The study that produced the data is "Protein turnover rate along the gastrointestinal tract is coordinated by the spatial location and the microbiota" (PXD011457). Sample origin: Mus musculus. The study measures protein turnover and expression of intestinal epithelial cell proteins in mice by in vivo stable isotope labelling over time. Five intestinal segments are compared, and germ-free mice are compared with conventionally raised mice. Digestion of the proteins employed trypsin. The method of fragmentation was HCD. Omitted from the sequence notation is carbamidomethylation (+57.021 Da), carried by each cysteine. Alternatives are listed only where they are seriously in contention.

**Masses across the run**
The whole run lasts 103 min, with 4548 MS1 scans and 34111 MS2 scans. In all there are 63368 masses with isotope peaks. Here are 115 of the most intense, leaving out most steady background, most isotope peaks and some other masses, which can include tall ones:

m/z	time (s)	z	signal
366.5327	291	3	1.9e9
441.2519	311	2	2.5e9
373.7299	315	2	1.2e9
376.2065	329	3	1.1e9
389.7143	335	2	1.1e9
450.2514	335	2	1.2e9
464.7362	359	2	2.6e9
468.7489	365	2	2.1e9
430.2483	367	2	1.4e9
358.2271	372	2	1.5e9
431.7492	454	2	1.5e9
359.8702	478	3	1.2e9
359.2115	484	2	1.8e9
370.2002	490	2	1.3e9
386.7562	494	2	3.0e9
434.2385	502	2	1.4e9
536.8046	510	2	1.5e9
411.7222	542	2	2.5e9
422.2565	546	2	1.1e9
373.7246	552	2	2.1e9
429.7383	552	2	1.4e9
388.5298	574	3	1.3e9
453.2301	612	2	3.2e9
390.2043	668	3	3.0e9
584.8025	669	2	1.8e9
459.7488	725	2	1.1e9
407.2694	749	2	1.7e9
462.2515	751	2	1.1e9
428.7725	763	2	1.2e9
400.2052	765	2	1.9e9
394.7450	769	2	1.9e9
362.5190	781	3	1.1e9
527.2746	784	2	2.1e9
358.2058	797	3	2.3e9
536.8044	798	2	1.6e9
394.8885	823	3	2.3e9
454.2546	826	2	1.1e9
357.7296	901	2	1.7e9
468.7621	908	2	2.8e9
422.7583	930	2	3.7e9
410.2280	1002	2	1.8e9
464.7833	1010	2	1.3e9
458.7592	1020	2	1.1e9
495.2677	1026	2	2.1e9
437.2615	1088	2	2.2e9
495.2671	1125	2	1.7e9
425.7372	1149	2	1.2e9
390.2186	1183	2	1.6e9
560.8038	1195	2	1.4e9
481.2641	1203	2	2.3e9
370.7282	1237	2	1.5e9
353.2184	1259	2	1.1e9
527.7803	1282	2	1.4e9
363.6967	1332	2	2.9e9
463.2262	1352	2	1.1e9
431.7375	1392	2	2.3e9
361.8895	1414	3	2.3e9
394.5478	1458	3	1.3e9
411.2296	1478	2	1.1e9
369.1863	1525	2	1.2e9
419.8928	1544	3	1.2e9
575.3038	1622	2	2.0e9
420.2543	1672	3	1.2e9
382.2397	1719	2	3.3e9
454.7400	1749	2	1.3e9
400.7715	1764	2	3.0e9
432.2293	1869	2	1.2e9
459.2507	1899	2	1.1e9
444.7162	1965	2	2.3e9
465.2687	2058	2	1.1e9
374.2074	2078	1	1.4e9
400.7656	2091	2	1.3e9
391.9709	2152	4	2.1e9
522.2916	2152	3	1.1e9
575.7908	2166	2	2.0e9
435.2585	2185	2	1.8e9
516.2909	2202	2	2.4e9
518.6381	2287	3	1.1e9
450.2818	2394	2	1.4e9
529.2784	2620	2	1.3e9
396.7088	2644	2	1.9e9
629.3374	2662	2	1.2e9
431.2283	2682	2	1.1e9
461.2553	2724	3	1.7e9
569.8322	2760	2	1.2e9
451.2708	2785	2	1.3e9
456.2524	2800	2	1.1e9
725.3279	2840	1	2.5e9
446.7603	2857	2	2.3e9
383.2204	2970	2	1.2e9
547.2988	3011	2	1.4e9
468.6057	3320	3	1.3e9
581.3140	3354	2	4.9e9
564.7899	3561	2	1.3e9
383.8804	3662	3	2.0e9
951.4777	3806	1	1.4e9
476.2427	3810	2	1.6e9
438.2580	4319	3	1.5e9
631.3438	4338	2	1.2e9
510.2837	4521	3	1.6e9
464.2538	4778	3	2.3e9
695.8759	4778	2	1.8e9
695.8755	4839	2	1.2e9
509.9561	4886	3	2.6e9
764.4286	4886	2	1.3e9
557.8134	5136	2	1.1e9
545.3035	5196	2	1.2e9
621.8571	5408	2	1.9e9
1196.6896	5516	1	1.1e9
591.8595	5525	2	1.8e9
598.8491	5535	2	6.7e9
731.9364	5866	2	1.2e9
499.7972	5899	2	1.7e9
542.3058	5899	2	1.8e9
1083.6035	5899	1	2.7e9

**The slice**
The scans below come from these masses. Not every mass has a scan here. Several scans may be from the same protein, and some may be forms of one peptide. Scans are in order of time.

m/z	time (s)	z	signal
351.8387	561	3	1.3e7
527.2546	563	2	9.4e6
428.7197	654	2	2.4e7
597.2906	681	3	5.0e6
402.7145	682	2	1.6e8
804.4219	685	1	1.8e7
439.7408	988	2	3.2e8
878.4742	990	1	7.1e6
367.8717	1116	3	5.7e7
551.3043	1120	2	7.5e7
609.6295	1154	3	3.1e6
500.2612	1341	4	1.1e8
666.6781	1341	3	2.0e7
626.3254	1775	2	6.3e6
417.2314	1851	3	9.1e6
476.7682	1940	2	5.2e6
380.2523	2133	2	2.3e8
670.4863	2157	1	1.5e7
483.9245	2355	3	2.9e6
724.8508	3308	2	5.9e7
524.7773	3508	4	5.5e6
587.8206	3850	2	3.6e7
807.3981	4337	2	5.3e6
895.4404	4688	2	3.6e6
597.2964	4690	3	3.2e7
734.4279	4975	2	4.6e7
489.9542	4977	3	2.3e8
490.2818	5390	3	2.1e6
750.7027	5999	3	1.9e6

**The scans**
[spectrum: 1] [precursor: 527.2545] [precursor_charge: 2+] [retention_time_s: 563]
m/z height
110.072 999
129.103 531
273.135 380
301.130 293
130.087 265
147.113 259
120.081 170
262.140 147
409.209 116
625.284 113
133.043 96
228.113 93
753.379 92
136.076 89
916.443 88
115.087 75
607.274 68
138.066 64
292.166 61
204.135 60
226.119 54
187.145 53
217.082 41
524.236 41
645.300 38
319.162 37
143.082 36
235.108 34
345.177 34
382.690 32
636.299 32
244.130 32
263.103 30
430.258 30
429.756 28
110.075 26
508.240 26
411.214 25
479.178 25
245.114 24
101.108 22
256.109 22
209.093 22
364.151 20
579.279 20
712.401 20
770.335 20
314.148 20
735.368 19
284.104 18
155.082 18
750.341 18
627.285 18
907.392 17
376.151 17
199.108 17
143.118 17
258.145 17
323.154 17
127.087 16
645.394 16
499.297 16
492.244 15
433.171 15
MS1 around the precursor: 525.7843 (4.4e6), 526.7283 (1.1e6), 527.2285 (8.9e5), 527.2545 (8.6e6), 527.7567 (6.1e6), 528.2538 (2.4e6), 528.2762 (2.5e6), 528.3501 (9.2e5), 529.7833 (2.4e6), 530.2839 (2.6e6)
Peak identities:
y1 +K 147.113
y2 +D 262.140
y3 +F 409.209
y4 +D 524.236
y5 +T 625.284
y6 +K 753.379
y7 +Y 916.443
b2 +HY 301.130
b5 +KTD 645.300
b5²⁺ 323.154
b7 +FD 907.392
y1-H2O 129.103
y1-NH3 130.087
y2-H2O 244.130
y2-NH3 245.114
y5-H2O 607.274
y6-H2O 735.368
b3-H2O 411.214
b5-H2O 627.285
b5-H2O²⁺ 314.148
a2 273.135
TD internal 217.082
DF-CO internal 235.108
DF internal 263.103
YK internal 292.166
KTD internal 345.177
TDF internal 364.151
TDFD internal 479.178
KTDF internal 492.244
YKTD internal 508.240
Imm-K 101.108
Imm-H 110.072
Imm-F 120.081
Imm-Y 136.076
First choice: HYKTDFDK, 0.99
From: Isocitrate dehydrogenase [NADP], mitochondrial (Idh2, P54071)

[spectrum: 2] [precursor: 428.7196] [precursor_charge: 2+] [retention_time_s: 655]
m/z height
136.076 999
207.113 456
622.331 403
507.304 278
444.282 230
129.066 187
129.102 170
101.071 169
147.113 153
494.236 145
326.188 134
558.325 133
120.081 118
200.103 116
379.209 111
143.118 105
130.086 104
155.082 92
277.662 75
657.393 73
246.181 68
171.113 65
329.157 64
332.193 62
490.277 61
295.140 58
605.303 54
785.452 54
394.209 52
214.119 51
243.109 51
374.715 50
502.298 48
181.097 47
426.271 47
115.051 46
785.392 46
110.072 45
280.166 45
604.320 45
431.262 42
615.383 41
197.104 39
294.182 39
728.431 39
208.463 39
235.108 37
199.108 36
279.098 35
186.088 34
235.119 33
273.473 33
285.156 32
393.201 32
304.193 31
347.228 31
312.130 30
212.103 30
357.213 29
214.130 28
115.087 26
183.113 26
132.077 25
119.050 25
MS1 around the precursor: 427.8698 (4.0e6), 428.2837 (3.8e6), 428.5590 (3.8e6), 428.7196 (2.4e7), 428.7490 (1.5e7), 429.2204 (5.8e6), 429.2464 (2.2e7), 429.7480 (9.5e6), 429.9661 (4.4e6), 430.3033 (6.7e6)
Peak identities:
y1 +K 147.113
y2 +F 294.182
y4 +GR 507.304
y5 +D 622.331
y6 +Y 785.392
y6²⁺ 393.201
b2 +AY 235.108
y1-H2O 129.102
y1-NH3 130.086
y4-NH3 490.277
y5-H2O 604.320
y5-NH3 605.303
a2 207.113
GR internal 214.130
YD internal 279.098
DGR internal 329.157
Imm-F 120.081
Imm-Y 136.076
First choice: AYDGRFK, 0.98
From: Isocitrate dehydrogenase [NADP], mitochondrial (Idh2, P54071)
Likely interfering peptide: AGAVNPTVK [z=2] - b2 129.066, b3 200.103, y2 246.181, y3 347.228, y4 444.282, y5 558.325, y6 657.393, y7 728.431, y8 785.452

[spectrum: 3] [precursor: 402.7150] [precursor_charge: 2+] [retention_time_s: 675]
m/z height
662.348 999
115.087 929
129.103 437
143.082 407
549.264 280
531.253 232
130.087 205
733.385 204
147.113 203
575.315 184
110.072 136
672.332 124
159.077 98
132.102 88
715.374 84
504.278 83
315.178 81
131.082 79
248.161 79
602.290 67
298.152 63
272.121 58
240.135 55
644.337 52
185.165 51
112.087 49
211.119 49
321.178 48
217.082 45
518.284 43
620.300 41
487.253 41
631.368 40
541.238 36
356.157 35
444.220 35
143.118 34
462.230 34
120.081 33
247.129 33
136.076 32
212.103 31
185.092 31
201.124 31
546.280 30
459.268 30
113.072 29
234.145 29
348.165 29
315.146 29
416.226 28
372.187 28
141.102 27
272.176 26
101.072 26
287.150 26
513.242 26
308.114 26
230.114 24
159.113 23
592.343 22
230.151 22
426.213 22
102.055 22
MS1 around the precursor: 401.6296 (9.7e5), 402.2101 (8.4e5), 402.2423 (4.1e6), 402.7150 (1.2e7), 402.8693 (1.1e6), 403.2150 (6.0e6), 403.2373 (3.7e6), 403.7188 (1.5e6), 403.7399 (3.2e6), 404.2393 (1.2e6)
Peak identities:
y1 +L 132.102
y2 +D 247.129
y4 +RT 504.278
y5 +A 575.315
y6 +S 662.348
y7 +A 733.385
b2 +AA 143.082
b3 +S 230.114
y4-NH3 487.253
y6-H2O 644.337
y7-H2O 715.374
b3-H2O 212.103
a2 115.087
AS-CO internal 131.082
AS internal 159.077
TD internal 217.082
SAR internal 315.178
SART internal 416.226
ARTD internal 444.220
Imm-R-NH3 112.087
First choice: AASARTDL, 0.99
From: Mesencephalic astrocyte-derived neurotrophic factor (Manf, Q9CXI5)

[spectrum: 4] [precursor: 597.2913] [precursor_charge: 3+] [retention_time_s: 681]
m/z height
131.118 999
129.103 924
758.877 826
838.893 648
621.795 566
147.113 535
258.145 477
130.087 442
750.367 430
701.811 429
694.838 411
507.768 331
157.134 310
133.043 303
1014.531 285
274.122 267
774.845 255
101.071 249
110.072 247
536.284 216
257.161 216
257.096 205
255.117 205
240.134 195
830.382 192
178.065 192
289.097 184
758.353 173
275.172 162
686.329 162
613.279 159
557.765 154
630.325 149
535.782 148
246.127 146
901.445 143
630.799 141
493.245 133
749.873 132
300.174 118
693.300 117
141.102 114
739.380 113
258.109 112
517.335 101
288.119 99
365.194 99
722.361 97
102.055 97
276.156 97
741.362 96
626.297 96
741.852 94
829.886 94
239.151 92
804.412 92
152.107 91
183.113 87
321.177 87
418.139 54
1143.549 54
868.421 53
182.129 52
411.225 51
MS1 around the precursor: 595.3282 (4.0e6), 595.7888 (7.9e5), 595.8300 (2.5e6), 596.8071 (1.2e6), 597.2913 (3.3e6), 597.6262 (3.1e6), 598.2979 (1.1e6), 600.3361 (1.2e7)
Peak identities:
y1 +K 147.113
y2 +Q 275.172
y10²⁺ 630.325
y12²⁺ +QE 758.877
y13²⁺ +C 838.893
b2 +LC 274.122
b12²⁺ 758.353
y1-H2O 129.103
y1-NH3 130.087
y2-H2O 257.161
y2-NH3 258.145
y9-NH3 1143.549
y11-NH3²⁺ 686.329
y12-H2O²⁺ 749.873
y12-NH3²⁺ 750.367
y13-H2O²⁺ 829.886
y13-NH3²⁺ 830.382
a2 246.127
CQE internal 418.139
Imm-Q 101.071
Imm-E 102.055
Imm-C(cam) 133.043
First choice: LCQEVTNRERNDQK, 0.90
From: FYVE and coiled-coil domain-containing protein 1 (Fyco1, Q8VDC1)

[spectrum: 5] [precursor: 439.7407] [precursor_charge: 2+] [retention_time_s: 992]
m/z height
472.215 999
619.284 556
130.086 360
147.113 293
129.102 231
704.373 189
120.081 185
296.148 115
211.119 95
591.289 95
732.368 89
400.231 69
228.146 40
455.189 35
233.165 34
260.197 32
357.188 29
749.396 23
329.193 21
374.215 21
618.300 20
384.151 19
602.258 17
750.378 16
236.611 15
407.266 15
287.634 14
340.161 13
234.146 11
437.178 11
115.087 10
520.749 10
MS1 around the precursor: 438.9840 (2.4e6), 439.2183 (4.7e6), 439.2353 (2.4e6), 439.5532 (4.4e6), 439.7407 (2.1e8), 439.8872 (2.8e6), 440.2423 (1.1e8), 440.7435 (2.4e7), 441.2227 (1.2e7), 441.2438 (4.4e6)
Peak identities:
y1 +K 147.113
y2 +I 260.197
y3 +F 407.266
b2 +AR 228.146
b3 +E 357.188
b4 +D 472.215
b4²⁺ 236.611
b5 +F 619.284
b6 +I 732.368
y1-H2O 129.102
y1-NH3 130.086
b2-NH3 211.119
b3-NH3 340.161
b4-NH3 455.189
b5-NH3 602.258
a3 329.193
a5 591.289
a6 704.373
Imm-F 120.081
First choice: AREDFIK, 0.99
From: Dehydrogenase/reductase SDR family member 4 (Dhrs4, Q99LB2)

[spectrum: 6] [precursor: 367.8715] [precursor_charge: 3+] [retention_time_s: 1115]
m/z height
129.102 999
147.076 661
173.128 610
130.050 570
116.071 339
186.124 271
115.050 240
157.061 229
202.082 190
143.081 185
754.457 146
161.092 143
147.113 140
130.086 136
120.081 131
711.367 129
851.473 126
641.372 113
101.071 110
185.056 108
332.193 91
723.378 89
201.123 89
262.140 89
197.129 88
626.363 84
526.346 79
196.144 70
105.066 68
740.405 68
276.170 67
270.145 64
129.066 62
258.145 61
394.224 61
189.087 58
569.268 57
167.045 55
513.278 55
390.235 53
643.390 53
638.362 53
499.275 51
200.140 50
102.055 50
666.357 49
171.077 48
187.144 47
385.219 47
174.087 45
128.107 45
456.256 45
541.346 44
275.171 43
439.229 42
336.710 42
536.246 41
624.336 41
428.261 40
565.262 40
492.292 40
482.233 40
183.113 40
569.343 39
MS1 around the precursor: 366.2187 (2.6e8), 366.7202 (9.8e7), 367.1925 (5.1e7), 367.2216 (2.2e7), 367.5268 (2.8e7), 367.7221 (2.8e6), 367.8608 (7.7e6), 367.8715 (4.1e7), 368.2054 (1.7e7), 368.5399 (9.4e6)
Peak identities:
y1 +Q 147.076
y2 +K 275.171
y3 +G 332.193
y6²⁺ +RAL 336.710
y7²⁺ +D 394.224
b2 +SN 202.082
y1-H2O 129.066
y1-NH3 130.050
y2-NH3 258.145
y7-H2O²⁺ 385.219
y9-NH3²⁺ 499.275
b2-NH3 185.056
b5-NH3 569.268
a2 174.087
LDRA internal 456.256
Imm-Q 101.071
First choice: SNLDRALGKQ, 0.99
From: Isocitrate dehydrogenase [NADP], mitochondrial (Idh2, P54071)

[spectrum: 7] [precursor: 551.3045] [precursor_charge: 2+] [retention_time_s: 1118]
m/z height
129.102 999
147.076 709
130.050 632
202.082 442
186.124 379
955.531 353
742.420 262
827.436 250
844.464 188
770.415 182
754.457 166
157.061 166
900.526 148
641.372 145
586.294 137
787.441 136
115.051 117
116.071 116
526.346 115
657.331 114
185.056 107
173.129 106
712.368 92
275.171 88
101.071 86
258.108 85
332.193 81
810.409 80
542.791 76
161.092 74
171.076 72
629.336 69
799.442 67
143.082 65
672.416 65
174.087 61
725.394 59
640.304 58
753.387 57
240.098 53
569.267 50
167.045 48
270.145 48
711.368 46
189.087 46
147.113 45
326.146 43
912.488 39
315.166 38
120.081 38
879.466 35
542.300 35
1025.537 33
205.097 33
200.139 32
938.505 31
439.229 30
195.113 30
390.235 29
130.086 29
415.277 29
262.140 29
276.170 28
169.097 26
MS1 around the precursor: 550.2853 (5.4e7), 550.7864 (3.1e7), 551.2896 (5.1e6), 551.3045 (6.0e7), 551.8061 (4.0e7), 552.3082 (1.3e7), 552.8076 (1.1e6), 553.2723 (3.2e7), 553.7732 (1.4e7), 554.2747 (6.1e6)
Same neutral mass as scan 6, at another charge and at about the same time. Shared peaks include that scan's b2, y1, y2 and y3.
Peak identities:
y1 +Q 147.076
y2 +K 275.171
y3 +G 332.193
y6 +RAL 672.416
y7 +D 787.441
y8 +L 900.526
b2 +SN 202.082
b3 +L 315.166
b5 +DR 586.294
b6 +A 657.331
b7 +L 770.415
b8 +G 827.436
b9 +K 955.531
y1-NH3 130.050
b2-NH3 185.056
b5-NH3 569.267
b6-NH3 640.304
b7-NH3 753.387
b8-NH3 810.409
b9-NH3 938.505
a2 174.087
a6 629.336
a7 742.420
a8 799.442
parent-H2O²⁺ 542.300
parent-NH3²⁺ 542.791
GK internal 186.124
Imm-Q 101.071
First choice: SNLDRALGKQ, 0.99
From: Isocitrate dehydrogenase [NADP], mitochondrial (Idh2, P54071)

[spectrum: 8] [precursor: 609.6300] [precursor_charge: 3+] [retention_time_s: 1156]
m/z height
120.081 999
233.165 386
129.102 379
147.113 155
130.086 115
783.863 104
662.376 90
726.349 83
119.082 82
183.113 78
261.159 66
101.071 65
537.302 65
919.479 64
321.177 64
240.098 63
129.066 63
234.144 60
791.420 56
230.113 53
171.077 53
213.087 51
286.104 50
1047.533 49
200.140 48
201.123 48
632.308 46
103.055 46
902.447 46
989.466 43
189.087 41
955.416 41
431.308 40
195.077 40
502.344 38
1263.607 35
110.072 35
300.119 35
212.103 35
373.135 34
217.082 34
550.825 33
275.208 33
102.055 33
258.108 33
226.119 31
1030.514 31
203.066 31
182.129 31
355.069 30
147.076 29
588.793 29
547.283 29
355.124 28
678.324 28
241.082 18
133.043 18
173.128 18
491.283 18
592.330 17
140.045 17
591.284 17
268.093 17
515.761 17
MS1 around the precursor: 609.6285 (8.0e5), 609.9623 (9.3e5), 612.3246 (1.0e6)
Peak identities:
y1 +K 147.113
y2 +K 275.208
y3 +R 431.308
y4 +A 502.344
y5 +C 662.376
y6 +E 791.420
y7 +Q 919.479
y8 +Q 1047.533
y9²⁺ +E 588.793
y10 +S 1263.607
y10²⁺ 632.308
y12²⁺ +ST 726.349
y13²⁺ +D 783.863
b2 +FL 261.159
y1-H2O 129.102
y1-NH3 130.086
y7-NH3 902.447
y8-NH3 1030.514
y8-NH3²⁺ 515.761
a2 233.165
ST-H2O internal 171.077
ST internal 189.087
DS internal 203.066
SE internal 217.082
EQ-CO internal 230.113
EQ-H2O internal 240.098
EQ internal 258.108
Imm-Q 101.071
Imm-E 102.055
Imm-F 120.081
Imm-C(cam) 133.043
First choice: FLDSTSEQQECARKK, 0.99
From: Transcription regulator protein BACH1 (Bach1, P97302)

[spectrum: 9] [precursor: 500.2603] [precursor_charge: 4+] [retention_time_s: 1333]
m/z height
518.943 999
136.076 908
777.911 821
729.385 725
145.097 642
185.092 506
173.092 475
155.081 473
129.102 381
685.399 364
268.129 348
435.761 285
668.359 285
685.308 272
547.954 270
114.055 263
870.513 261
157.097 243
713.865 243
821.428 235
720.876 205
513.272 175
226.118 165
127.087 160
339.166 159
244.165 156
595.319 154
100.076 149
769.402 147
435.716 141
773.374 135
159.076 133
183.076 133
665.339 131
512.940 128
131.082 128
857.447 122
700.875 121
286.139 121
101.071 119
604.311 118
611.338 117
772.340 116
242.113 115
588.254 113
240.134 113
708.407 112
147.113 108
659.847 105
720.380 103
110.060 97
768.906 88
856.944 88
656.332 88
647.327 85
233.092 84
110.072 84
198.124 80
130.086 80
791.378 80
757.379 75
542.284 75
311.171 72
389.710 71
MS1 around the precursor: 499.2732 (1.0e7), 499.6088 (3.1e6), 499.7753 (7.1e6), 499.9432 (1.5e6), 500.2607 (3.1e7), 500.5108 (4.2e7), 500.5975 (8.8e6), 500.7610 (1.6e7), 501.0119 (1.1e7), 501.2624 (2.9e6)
Peak identities:
y1 +K 147.113
y2 +P 244.165
y6 685.399
y8 +GK 870.513
y8²⁺ 435.761
y13²⁺ 700.875
y14²⁺ +G 729.385
y15²⁺ +P 777.911
y15³⁺ 518.943
y16²⁺ +S 821.428
y16³⁺ 547.954
y17²⁺ +A 856.944
b1 +[+42.0106]-A 114.055
b2 +A 185.092
b3 +T 286.139
y1-H2O 129.102
y1-NH3 130.086
y14-H2O²⁺ 720.380
y14-NH3²⁺ 720.876
y15-H2O²⁺ 768.906
y15-NH3²⁺ 769.402
b3-H2O 268.129
b4-H2O 339.166
a2 157.097
PG-CO internal 127.087
AS-CO internal 131.082
AT-CO internal 145.097
PG internal 155.081
AS internal 159.076
AT internal 173.092
PGA internal 226.118
SPG internal 242.113
y17²⁺ 13C 857.447
First choice: [+42.0106]-AATASPGAGRMDGKPRTSPK, 0.99
From: Mitochondrial 2-oxoglutarate/malate carrier protein (Slc25a11, Q9CR62)

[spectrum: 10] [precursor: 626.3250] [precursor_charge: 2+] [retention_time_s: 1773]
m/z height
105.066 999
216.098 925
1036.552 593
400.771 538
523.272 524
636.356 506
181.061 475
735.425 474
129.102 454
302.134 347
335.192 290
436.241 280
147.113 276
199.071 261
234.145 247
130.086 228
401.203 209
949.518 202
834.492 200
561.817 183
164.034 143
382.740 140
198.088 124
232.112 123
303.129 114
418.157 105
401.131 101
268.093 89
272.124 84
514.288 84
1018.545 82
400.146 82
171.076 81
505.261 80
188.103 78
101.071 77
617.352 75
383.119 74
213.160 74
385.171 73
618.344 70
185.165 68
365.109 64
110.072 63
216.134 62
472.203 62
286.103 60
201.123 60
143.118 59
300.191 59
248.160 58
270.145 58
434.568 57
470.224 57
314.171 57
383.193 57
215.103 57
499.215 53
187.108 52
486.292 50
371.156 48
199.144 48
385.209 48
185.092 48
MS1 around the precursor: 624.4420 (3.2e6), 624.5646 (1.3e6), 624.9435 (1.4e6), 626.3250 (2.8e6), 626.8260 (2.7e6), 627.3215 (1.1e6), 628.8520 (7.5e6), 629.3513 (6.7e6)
Peak identities:
y1 +K 147.113
y2 +S 234.145
y3 +T 335.192
y4 +T 436.241
y5 +S 523.272
y6 +L 636.356
y7 +V 735.425
y8 +V 834.492
y9 +D 949.518
y10 +S 1036.552
b2 +SQ 216.098
b3 +S 303.129
b4 +D 418.157
y1-H2O 129.102
y1-NH3 130.086
y2-H2O 216.134
y5-H2O 505.261
y6-H2O 618.344
y10-H2O 1018.545
b2-H2O 198.088
b2-NH3 199.071
b3-NH3 286.103
b4-H2O 400.146
b4-NH3 401.131
b5-H2O 499.215
a2 188.103
VL-CO internal 185.165
DV-CO internal 187.108
VV internal 199.144
LS internal 201.123
VL internal 213.160
DV internal 215.103
VLS internal 300.191
SDV internal 302.134
DVV internal 314.171
SDVV internal 401.203
Imm-Q 101.071
First choice: SQSDVVLSTTSK, 0.99
From: Aftiphilin (Aftph, Q80WT5)

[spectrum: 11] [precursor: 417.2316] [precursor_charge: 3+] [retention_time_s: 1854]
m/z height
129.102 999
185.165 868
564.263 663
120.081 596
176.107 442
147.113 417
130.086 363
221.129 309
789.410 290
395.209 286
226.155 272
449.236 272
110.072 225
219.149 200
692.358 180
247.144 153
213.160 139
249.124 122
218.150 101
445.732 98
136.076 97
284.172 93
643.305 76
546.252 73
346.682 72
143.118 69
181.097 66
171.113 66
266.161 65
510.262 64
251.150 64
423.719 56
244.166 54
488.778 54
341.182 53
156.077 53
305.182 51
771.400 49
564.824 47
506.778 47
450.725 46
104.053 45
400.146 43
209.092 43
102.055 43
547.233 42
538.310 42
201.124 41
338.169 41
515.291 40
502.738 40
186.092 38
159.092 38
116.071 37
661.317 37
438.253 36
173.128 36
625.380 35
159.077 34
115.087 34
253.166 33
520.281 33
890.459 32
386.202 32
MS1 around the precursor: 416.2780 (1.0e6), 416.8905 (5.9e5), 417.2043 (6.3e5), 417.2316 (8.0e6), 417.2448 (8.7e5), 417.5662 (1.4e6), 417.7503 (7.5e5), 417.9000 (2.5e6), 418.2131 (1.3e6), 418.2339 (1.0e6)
Peak identities:
y1 +K 147.113
y2 +A 218.150
y3 +S 305.182
y5 +GS 449.236
y6 +D 564.263
y7 +K 692.358
y7²⁺ 346.682
y8 +P 789.410
y8²⁺ 395.209
y9 +T 890.459
y9²⁺ 445.732
b2 +LV 213.160
y1-H2O 129.102
y1-NH3 130.086
y2-NH3 201.124
y6-H2O 546.252
y6-NH3 547.233
y7-NH3²⁺ 338.169
y8-H2O 771.400
y8-H2O²⁺ 386.202
y10-H2O²⁺ 510.262
a2 185.165
SA internal 159.077
VF-CO internal 219.149
FT-CO internal 221.129
PK internal 226.155
VF internal 247.144
FT internal 249.124
PKD internal 341.182
Imm-F 120.081
First choice: LVFTPKDGSSAK, 0.99
From: Isocitrate dehydrogenase [NADP], mitochondrial (Idh2, P54071)

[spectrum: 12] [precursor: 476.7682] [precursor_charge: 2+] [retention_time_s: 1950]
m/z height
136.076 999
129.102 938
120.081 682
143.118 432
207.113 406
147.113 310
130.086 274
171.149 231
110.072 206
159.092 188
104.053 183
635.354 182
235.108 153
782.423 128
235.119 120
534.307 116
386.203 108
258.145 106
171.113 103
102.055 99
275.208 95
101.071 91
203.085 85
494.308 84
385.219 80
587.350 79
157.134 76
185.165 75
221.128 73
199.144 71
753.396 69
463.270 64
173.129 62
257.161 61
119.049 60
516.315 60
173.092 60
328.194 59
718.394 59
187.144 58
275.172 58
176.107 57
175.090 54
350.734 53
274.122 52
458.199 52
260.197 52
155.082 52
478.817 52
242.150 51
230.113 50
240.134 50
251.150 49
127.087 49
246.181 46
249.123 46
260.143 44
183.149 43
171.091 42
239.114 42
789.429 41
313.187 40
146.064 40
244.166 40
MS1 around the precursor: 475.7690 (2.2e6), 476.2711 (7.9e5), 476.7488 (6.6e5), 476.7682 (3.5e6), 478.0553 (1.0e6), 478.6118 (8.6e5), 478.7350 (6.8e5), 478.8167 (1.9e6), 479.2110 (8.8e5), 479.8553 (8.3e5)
Peak identities:
y1 +K 147.113
y2 +K 275.208
y4 +GM 463.270
y5 +A 534.307
y6 +T 635.354
y7 +F 782.423
b2 +GL 171.113
y1-H2O 129.102
y1-NH3 130.086
a2 143.118
TAG internal 230.113
Imm-M 104.053
Imm-F 120.081
First choice: GLFTAGMKK, 0.99
From: Phosphatidate cytidylyltransferase, mitochondrial (Tamm41, Q3TUH1)

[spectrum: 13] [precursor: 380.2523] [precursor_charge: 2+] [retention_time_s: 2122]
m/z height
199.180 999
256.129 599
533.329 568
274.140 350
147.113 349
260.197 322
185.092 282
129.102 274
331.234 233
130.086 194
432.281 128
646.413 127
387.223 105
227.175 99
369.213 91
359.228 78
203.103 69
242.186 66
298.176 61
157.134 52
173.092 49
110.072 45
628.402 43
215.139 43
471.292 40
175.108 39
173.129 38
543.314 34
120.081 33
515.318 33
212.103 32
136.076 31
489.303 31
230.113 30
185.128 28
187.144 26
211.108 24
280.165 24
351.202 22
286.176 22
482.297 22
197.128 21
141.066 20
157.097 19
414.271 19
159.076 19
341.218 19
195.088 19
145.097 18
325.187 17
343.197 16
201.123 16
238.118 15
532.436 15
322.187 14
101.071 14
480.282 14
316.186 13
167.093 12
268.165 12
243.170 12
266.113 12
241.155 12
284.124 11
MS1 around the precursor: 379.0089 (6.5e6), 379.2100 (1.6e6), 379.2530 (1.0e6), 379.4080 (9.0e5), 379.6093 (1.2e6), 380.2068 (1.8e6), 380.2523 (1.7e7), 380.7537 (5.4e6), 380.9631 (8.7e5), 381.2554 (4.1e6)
Peak identities:
y1 +K 147.113
y2 +L 260.197
y3 +A 331.234
y4 +T 432.281
y5 +T 533.329
y6 +I 646.413
b2 +LI 227.175
y1-H2O 129.102
y1-NH3 130.086
y2-H2O 242.186
y2-NH3 243.170
y4-H2O 414.271
y5-H2O 515.318
y6-H2O 628.402
b5-H2O 482.297
a2 199.180
TA-CO internal 145.097
AL-CO internal 157.134
TA internal 173.092
TT-CO internal 175.108
TT-H2O internal 185.092
AL internal 185.128
IT-CO internal 187.144
IT-H2O internal 197.128
TT internal 203.103
IT internal 215.139
TTA-H2O internal 256.129
TAL-H2O internal 268.165
TTA internal 274.140
TAL internal 286.176
ITT-H2O internal 298.176
ITT internal 316.186
ITTA internal 387.223
First choice: LITTALK, 0.70; or ILTTALK, 0.30
The sequence fits with Ile and with Leu.
From: Dehydrogenase/reductase SDR family member 4 (Dhrs4, Q99LB2) (or a close relative)

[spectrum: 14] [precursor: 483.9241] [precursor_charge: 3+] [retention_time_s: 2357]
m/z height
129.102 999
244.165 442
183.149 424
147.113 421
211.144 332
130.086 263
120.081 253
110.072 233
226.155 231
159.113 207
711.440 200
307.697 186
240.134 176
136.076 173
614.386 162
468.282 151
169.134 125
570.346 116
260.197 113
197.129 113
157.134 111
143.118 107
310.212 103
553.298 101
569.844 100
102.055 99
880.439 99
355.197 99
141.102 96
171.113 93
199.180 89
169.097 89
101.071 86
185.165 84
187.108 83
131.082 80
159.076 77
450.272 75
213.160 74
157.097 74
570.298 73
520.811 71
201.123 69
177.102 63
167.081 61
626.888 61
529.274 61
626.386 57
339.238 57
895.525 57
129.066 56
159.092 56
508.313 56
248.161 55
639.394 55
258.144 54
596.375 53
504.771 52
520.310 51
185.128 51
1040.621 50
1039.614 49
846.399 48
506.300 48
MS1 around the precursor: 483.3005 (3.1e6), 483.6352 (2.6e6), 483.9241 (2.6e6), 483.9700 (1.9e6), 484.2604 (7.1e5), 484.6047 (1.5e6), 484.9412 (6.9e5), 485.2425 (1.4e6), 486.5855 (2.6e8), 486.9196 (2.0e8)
Peak identities:
y1 +K 147.113
y2 +L 260.197
y4 +TF 508.313
y7 +EQD 880.439
y8²⁺ +K 504.771
y9²⁺ +P 553.298
b2 +VS 187.108
b3 +A 258.144
y1-H2O 129.102
y1-NH3 130.086
b2-H2O 169.097
b3-H2O 240.134
a2 159.113
PKE internal 355.197
Imm-Q 101.071
Imm-E 102.055
Imm-F 120.081
First choice: VSASPKEQDTFLK, 0.99
From: Serine/threonine-protein kinase LMTK2 (Lmtk2, Q3TYD6)

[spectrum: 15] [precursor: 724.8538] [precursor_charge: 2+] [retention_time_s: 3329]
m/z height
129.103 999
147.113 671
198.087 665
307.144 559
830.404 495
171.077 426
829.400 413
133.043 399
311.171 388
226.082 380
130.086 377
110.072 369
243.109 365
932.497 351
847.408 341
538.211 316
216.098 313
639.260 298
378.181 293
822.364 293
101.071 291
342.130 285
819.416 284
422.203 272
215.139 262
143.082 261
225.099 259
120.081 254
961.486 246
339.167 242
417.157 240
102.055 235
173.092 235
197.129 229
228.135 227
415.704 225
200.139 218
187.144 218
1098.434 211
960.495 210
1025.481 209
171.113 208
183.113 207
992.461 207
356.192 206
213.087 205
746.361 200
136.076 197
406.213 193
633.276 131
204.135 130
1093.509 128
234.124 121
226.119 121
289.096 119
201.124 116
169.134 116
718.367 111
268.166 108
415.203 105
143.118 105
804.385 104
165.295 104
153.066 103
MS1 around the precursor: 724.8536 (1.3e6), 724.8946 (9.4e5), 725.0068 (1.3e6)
Peak identities:
y1 +K 147.113
y2 +C 307.144
y3 +V 406.213
y6 +CQQ 822.364
y8 +GL 992.461
y9 +T 1093.509
b2 +QN 243.109
b3 +L 356.192
y1-H2O 129.103
y1-NH3 130.086
b2-H2O 225.099
b2-NH3 226.082
b3-NH3 339.167
b9-H2O 1025.481
a1 101.071
CQQ internal 417.157
Imm-C(cam) 133.043
First choice: QNLTGLCQQVCK, 0.99
From: Transcription regulator protein BACH1 (Bach1, P97302)

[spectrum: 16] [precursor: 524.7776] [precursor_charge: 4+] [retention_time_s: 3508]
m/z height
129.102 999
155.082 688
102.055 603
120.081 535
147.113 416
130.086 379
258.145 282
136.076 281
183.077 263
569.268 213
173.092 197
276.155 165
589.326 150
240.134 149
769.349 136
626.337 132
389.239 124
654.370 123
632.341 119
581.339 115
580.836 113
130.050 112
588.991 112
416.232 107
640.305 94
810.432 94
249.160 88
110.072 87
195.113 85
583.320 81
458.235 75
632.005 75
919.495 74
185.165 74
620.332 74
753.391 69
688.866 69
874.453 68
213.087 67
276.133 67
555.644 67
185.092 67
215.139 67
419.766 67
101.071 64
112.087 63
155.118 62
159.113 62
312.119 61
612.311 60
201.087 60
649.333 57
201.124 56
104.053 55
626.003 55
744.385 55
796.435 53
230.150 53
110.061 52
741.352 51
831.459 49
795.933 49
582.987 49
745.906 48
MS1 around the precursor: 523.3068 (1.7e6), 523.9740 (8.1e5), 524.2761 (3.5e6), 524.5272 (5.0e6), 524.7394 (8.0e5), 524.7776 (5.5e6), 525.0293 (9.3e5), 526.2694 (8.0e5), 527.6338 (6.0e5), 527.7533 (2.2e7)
Peak identities: no ion series assigned
First choice: no peptide assigned

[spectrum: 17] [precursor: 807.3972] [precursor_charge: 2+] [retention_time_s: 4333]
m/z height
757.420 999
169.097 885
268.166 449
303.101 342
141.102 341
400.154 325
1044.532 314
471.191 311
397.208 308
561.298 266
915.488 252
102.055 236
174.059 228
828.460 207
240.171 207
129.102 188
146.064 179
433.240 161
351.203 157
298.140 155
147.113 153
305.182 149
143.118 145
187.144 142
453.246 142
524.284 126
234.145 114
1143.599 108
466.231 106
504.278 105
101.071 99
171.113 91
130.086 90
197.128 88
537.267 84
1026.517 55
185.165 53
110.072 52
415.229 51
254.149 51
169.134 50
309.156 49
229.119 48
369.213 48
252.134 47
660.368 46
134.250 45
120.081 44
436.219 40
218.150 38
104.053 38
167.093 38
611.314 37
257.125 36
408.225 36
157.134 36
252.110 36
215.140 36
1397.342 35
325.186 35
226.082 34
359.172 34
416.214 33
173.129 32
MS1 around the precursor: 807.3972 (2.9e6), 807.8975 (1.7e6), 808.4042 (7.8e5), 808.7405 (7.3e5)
Peak identities:
y1 +K 147.113
y2 +S 234.145
y3 +A 305.182
y4 +Q 433.240
y5 +A 504.278
y6 +G 561.298
y7 +V 660.368
y8 +P 757.420
y9 +A 828.460
y10 +S 915.488
y11 +E 1044.532
y12 +V 1143.599
b1 +[+42.0106]-M 174.059
b2 +E 303.101
b3 +P 400.154
b4 +A 471.191
y1-H2O 129.102
y1-NH3 130.086
y4-H2O 415.229
y4-NH3 416.214
y11-H2O 1026.517
a1 146.064
PA-CO internal 141.102
AV-CO internal 143.118
PA internal 169.097
PV-CO internal 169.134
AV internal 171.113
PV internal 197.128
VE internal 229.119
PVG internal 254.149
GAQ internal 257.125
PAV internal 268.166
EPA internal 298.140
APVG internal 325.186
EPAV internal 397.208
PVGAQ internal 453.246
PVGAQA internal 524.284
Imm-Q 101.071
Imm-E 102.055
Imm-M 104.053
First choice: [+42.0106]-MEPAVESAPVGAQASK, 0.99
From: Isoform 2 of Hormone-sensitive lipase (Lipe, P54310-2) (or a close relative)

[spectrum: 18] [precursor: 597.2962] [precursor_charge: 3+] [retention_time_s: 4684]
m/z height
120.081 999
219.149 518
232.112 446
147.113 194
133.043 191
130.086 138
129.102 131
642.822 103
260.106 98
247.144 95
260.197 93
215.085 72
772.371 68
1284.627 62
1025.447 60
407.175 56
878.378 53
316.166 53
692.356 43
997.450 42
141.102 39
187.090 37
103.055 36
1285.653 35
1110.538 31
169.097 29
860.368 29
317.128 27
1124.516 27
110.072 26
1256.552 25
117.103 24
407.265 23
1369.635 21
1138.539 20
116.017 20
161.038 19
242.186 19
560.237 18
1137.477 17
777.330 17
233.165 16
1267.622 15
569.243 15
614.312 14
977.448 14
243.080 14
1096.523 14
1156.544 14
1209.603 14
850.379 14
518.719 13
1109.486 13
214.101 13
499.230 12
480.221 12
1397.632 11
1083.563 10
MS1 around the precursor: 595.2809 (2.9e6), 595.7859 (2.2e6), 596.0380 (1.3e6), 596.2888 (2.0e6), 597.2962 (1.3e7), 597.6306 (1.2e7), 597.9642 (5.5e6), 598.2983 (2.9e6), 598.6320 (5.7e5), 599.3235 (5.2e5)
Peak identities:
y1 +K 147.113
y2 +I 260.197
y3 +F 407.265
y9 1083.563
y11²⁺ +GS 614.312
y12 +G 1284.627
y12²⁺ 642.822
y13²⁺ +V 692.356
y14²⁺ +C 772.371
b2 +FV 247.144
b3 +C 407.175
y1-H2O 129.102
y1-NH3 130.086
y2-H2O 242.186
y11-H2O 1209.603
a2 219.149
VC-CO internal 232.112
VC internal 260.106
CVG internal 317.128
Imm-F 120.081
Imm-C(cam) 133.043
First choice: FVCVGGSSSRMNTFIK, 0.99
From: Uridine phosphorylase 1 (Upp1, P52624)

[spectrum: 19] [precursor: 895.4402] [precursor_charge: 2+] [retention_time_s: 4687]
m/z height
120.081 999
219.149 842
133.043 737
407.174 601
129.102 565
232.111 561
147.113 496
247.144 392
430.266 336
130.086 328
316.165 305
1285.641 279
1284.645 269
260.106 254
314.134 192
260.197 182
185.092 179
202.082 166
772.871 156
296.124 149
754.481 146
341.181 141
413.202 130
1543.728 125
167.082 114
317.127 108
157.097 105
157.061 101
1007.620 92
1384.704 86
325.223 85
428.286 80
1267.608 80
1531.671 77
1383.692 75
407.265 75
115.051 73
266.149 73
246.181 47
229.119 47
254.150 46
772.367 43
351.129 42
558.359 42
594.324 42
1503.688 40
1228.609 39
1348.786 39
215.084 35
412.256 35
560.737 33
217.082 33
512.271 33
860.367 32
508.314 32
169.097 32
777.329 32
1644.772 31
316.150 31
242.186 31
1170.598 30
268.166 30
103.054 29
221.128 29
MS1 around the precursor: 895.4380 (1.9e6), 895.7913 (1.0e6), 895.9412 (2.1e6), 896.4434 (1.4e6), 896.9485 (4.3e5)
Same neutral mass as scan 18, at another charge and at about the same time. The peaks in common include scan 18's b2, b3, y1, y2, y3, y12 and y14²⁺.
Peak identities:
y1 +K 147.113
y2 +I 260.197
y3 +F 407.265
y4 +T 508.314
y10 1170.598
y12 +GG 1284.645
y13 +V 1383.692
y14 +C 1543.728
y14²⁺ 772.367
b2 +FV 247.144
b3 +C 407.174
y1-H2O 129.102
y1-NH3 130.086
y2-H2O 242.186
y12-NH3 1267.608
a2 219.149
GG internal 115.051
VG internal 157.097
GGS internal 202.082
VC-CO internal 232.111
VC internal 260.106
CVG internal 317.127
Imm-F 120.081
Imm-C(cam) 133.043
y12 13C 1285.641
y13 13C 1384.704
First choice: FVCVGGSSSRMNTFIK, 0.99
From: Uridine phosphorylase 1 (Upp1, P52624)

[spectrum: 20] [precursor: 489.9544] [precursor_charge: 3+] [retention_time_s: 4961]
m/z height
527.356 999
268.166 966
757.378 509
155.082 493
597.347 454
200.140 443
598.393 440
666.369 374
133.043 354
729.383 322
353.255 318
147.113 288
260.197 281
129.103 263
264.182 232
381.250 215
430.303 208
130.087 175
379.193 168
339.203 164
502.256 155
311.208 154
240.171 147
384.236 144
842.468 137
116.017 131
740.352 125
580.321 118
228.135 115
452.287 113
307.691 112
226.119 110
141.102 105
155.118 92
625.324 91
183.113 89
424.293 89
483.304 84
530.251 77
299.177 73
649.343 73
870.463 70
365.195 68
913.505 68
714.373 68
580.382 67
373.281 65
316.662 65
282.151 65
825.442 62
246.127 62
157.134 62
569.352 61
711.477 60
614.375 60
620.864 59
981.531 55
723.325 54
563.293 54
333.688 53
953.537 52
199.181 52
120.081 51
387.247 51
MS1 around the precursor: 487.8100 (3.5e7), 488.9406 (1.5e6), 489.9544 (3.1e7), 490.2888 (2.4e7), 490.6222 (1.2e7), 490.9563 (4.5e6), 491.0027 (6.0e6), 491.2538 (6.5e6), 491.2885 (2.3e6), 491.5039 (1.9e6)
Peak identities:
y1 +K 147.113
y2 +I 260.197
y3 +L 373.281
y4 +G 430.303
y5 +P 527.356
y5²⁺ 264.182
y6 +A 598.393
y7 +L 711.477
y11²⁺ 620.864
b2 +NI 228.135
b3 +R 384.236
b4 +V 483.304
b5 +N 597.347
b5²⁺ 299.177
b6 +C 757.378
b6²⁺ 379.193
b7 +L 870.463
y1-H2O 129.103
y1-NH3 130.087
b5-NH3 580.321
b6-NH3 740.352
a2 200.140
a5 569.352
a6 729.383
a7 842.468
PG internal 155.082
APG internal 226.119
PGL internal 268.166
LAPG internal 339.203
PGLI internal 381.250
RVNC internal 530.251
Imm-C(cam) 133.043
First choice: NIRVNCLAPGLIK, 0.99
From: Dehydrogenase/reductase SDR family member 4 (Dhrs4, Q99LB2)

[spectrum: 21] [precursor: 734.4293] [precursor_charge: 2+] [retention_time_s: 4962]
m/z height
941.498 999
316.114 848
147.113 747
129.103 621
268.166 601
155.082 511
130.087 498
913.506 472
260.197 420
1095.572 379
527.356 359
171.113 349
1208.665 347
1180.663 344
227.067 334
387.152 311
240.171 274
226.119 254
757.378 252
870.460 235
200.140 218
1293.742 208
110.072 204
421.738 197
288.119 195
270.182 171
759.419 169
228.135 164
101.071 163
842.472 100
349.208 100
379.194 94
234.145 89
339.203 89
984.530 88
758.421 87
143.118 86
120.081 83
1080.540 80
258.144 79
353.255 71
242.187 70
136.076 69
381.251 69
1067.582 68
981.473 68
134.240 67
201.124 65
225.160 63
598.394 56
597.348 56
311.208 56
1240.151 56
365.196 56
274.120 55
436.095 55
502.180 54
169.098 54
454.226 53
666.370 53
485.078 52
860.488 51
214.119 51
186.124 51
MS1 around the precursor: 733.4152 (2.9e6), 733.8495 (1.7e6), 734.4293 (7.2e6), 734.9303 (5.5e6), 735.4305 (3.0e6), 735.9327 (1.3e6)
Same neutral mass as scan 20, in a different charge state and at about the same time. Recurring here: that scan's b5, b6, b6²⁺, b7, y1, y2, y5 and y6.
Peak identities:
y1 +K 147.113
y2 +I 260.197
y5 +PGL 527.356
y6 +A 598.394
b2 +NI 228.135
b5 +RVN 597.348
b6 +C 757.378
b6²⁺ 379.194
b7 +L 870.460
b8 +A 941.498
b10 +PG 1095.572
b11 +L 1208.665
y1-H2O 129.103
y1-NH3 130.087
y2-H2O 242.187
y10-NH3 1067.582
a2 200.140
a7 842.472
a8 913.506
a11 1180.663
APG internal 226.119
PGL internal 268.166
LAPG internal 339.203
PGLI internal 381.251
First choice: NIRVNCLAPGLIK, 0.99
From: Dehydrogenase/reductase SDR family member 4 (Dhrs4, Q99LB2)

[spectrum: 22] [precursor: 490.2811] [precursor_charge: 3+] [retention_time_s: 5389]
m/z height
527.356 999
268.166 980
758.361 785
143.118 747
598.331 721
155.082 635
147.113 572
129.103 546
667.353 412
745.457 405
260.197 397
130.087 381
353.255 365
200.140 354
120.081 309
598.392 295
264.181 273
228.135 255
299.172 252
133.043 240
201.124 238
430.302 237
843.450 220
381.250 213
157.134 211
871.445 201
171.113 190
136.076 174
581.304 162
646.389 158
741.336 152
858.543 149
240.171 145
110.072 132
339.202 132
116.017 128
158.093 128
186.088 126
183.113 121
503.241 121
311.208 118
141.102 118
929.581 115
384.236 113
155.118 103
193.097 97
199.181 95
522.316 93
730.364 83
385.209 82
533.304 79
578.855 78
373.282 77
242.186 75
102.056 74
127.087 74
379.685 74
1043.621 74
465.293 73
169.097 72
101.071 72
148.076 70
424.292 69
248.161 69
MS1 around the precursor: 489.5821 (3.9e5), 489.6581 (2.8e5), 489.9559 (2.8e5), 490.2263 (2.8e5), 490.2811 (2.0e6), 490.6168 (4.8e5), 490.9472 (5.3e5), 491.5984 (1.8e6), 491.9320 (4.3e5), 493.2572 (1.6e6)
Relative to scan 21, this peptide measures about 0.98 Da heavier. The peaks in common include that scan's b2, y1, y2, y5 and y6. Shifted by that mass, divided by the ion's charge: that scan's b5 to 598.331, b6 to 758.361, b6²⁺ to 379.685, b7 to 871.445.
Peak identities:
y1 +K 147.113
y2 +I 260.197
y3 +L 373.282
y4 +G 430.302
y5 +P 527.356
y5²⁺ 264.181
y6 +A 598.392
b2 +NI 228.135
b3 +R 384.236
b5 +VN[+0.9840] 598.331
b6 +C 758.361
b6²⁺ 379.685
b7 +L 871.445
y1-H2O 129.103
y1-NH3 130.087
y2-H2O 242.186
b4-H2O 465.293
b5-NH3 581.304
b6-NH3 741.336
a2 200.140
a6 730.364
a7 843.450
PGL internal 268.166
LAPG internal 339.202
PGLI internal 381.250
Imm-C(cam) 133.043
First choice: NIRVN[+0.9840]CLAPGLIK, 0.98
From: Dehydrogenase/reductase SDR family member 4 (Dhrs4, Q99LB2)

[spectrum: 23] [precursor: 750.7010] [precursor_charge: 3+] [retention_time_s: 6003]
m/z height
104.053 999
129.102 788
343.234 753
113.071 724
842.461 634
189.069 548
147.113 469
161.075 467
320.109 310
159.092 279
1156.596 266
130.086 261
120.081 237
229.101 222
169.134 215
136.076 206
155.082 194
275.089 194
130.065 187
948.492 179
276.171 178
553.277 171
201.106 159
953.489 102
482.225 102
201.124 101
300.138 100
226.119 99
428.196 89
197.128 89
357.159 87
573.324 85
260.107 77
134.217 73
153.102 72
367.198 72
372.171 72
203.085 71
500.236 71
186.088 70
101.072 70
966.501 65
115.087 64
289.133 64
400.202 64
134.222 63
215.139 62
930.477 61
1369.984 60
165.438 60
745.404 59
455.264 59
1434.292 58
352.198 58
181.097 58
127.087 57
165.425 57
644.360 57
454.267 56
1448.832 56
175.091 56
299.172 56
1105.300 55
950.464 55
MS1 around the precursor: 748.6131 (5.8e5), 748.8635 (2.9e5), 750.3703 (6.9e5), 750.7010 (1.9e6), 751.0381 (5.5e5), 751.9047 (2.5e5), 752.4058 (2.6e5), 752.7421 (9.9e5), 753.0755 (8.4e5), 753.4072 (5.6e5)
Peak identities:
y1 +K 147.113
y3 +PV 343.234
y5 +TE 573.324
y6 +A 644.360
y7 +T 745.404
y8 +P 842.461
y10 +WQ 1156.596
b2 +GM 189.069
b3 +M 320.109
y1-H2O 129.102
y1-NH3 130.086
y4-H2O 454.267
y9-NH3 953.489
a2 161.075
GP-CO internal 127.087
GP internal 155.082
PV-CO internal 169.134
MA-CO internal 175.091
PV internal 197.128
PM-CO internal 201.106
MA internal 203.085
QP internal 226.119
PM internal 229.101
MAG internal 260.107
FK internal 276.171
PMA internal 300.138
MAGP internal 357.159
PTATE internal 500.236
Imm-Q 101.072
Imm-M 104.053
Imm-F 120.081
Imm-W 159.092
First choice: GMMAGPMAAFKWQPTATEPVK selected as M+1, 0.90
From: Cytokine-like nuclear factor N-PAC (Glyr1, Q922P9)

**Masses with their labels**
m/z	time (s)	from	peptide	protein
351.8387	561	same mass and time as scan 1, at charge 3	HYKTDFDK	Idh2
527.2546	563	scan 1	HYKTDFDK	Idh2
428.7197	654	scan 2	AYDGRFK	Idh2
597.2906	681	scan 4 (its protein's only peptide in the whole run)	LCQEVTNRERNDQK	Fyco1 (rests on one peptide)
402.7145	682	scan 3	AASARTDL	Manf
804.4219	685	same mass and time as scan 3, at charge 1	AASARTDL	Manf
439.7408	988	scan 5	AREDFIK	Dhrs4
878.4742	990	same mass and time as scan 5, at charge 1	AREDFIK	Dhrs4
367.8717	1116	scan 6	SNLDRALGKQ	Idh2
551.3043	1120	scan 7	SNLDRALGKQ	Idh2
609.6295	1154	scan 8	FLDSTSEQQECARKK	Bach1
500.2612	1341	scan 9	[+42.0106]-AATASPGAGRMDGKPRTSPK	Slc25a11
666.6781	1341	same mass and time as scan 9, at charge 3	[+42.0106]-AATASPGAGRMDGKPRTSPK	Slc25a11
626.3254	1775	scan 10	SQSDVVLSTTSK	Aftph
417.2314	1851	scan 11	LVFTPKDGSSAK	Idh2
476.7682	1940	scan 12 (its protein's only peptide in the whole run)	GLFTAGMKK	Tamm41 (rests on one peptide)
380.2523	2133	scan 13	LITTALK (I or L uncertain)	Dhrs4 (or a close relative)
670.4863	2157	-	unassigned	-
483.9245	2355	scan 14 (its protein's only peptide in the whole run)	VSASPKEQDTFLK	Lmtk2 (rests on one peptide)
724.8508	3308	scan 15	QNLTGLCQQVCK	Bach1
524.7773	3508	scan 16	unassigned	-
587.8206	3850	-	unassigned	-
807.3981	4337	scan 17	[+42.0106]-MEPAVESAPVGAQASK	Lipe (or a close relative)
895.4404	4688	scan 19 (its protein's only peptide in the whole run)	FVCVGGSSSRMNTFIK	Upp1 (rests on one peptide)
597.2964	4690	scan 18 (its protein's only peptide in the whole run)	FVCVGGSSSRMNTFIK	Upp1 (rests on one peptide)
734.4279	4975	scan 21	NIRVNCLAPGLIK	Dhrs4
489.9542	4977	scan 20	NIRVNCLAPGLIK	Dhrs4
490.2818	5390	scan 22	NIRVN[+0.9840]CLAPGLIK	Dhrs4
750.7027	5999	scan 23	GMMAGPMAAFKWQPTATEPVK selected as M+1	Glyr1

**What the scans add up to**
- Scans 1, 2, 6, 7 and 11: 4 peptides of Isocitrate dehydrogenase [NADP], mitochondrial (Idh2, P54071). These scans cover residues 194-205, 257-263, 273-280 and 443-452 of its 452 residues.
- Scans 5, 13, 20, 21 and 22: 3 peptides of Dehydrogenase/reductase SDR family member 4 (Dhrs4, Q99LB2). These scans cover residues 100-106, 205-217 and 229-235 of its 279 residues. 1 of the peptides could also come from a close relative.
- Scans 8 and 15: 2 peptides of Transcription regulator protein BACH1 (Bach1, P97302). These scans cover residues 130-144 and 618-629 of its 739 residues.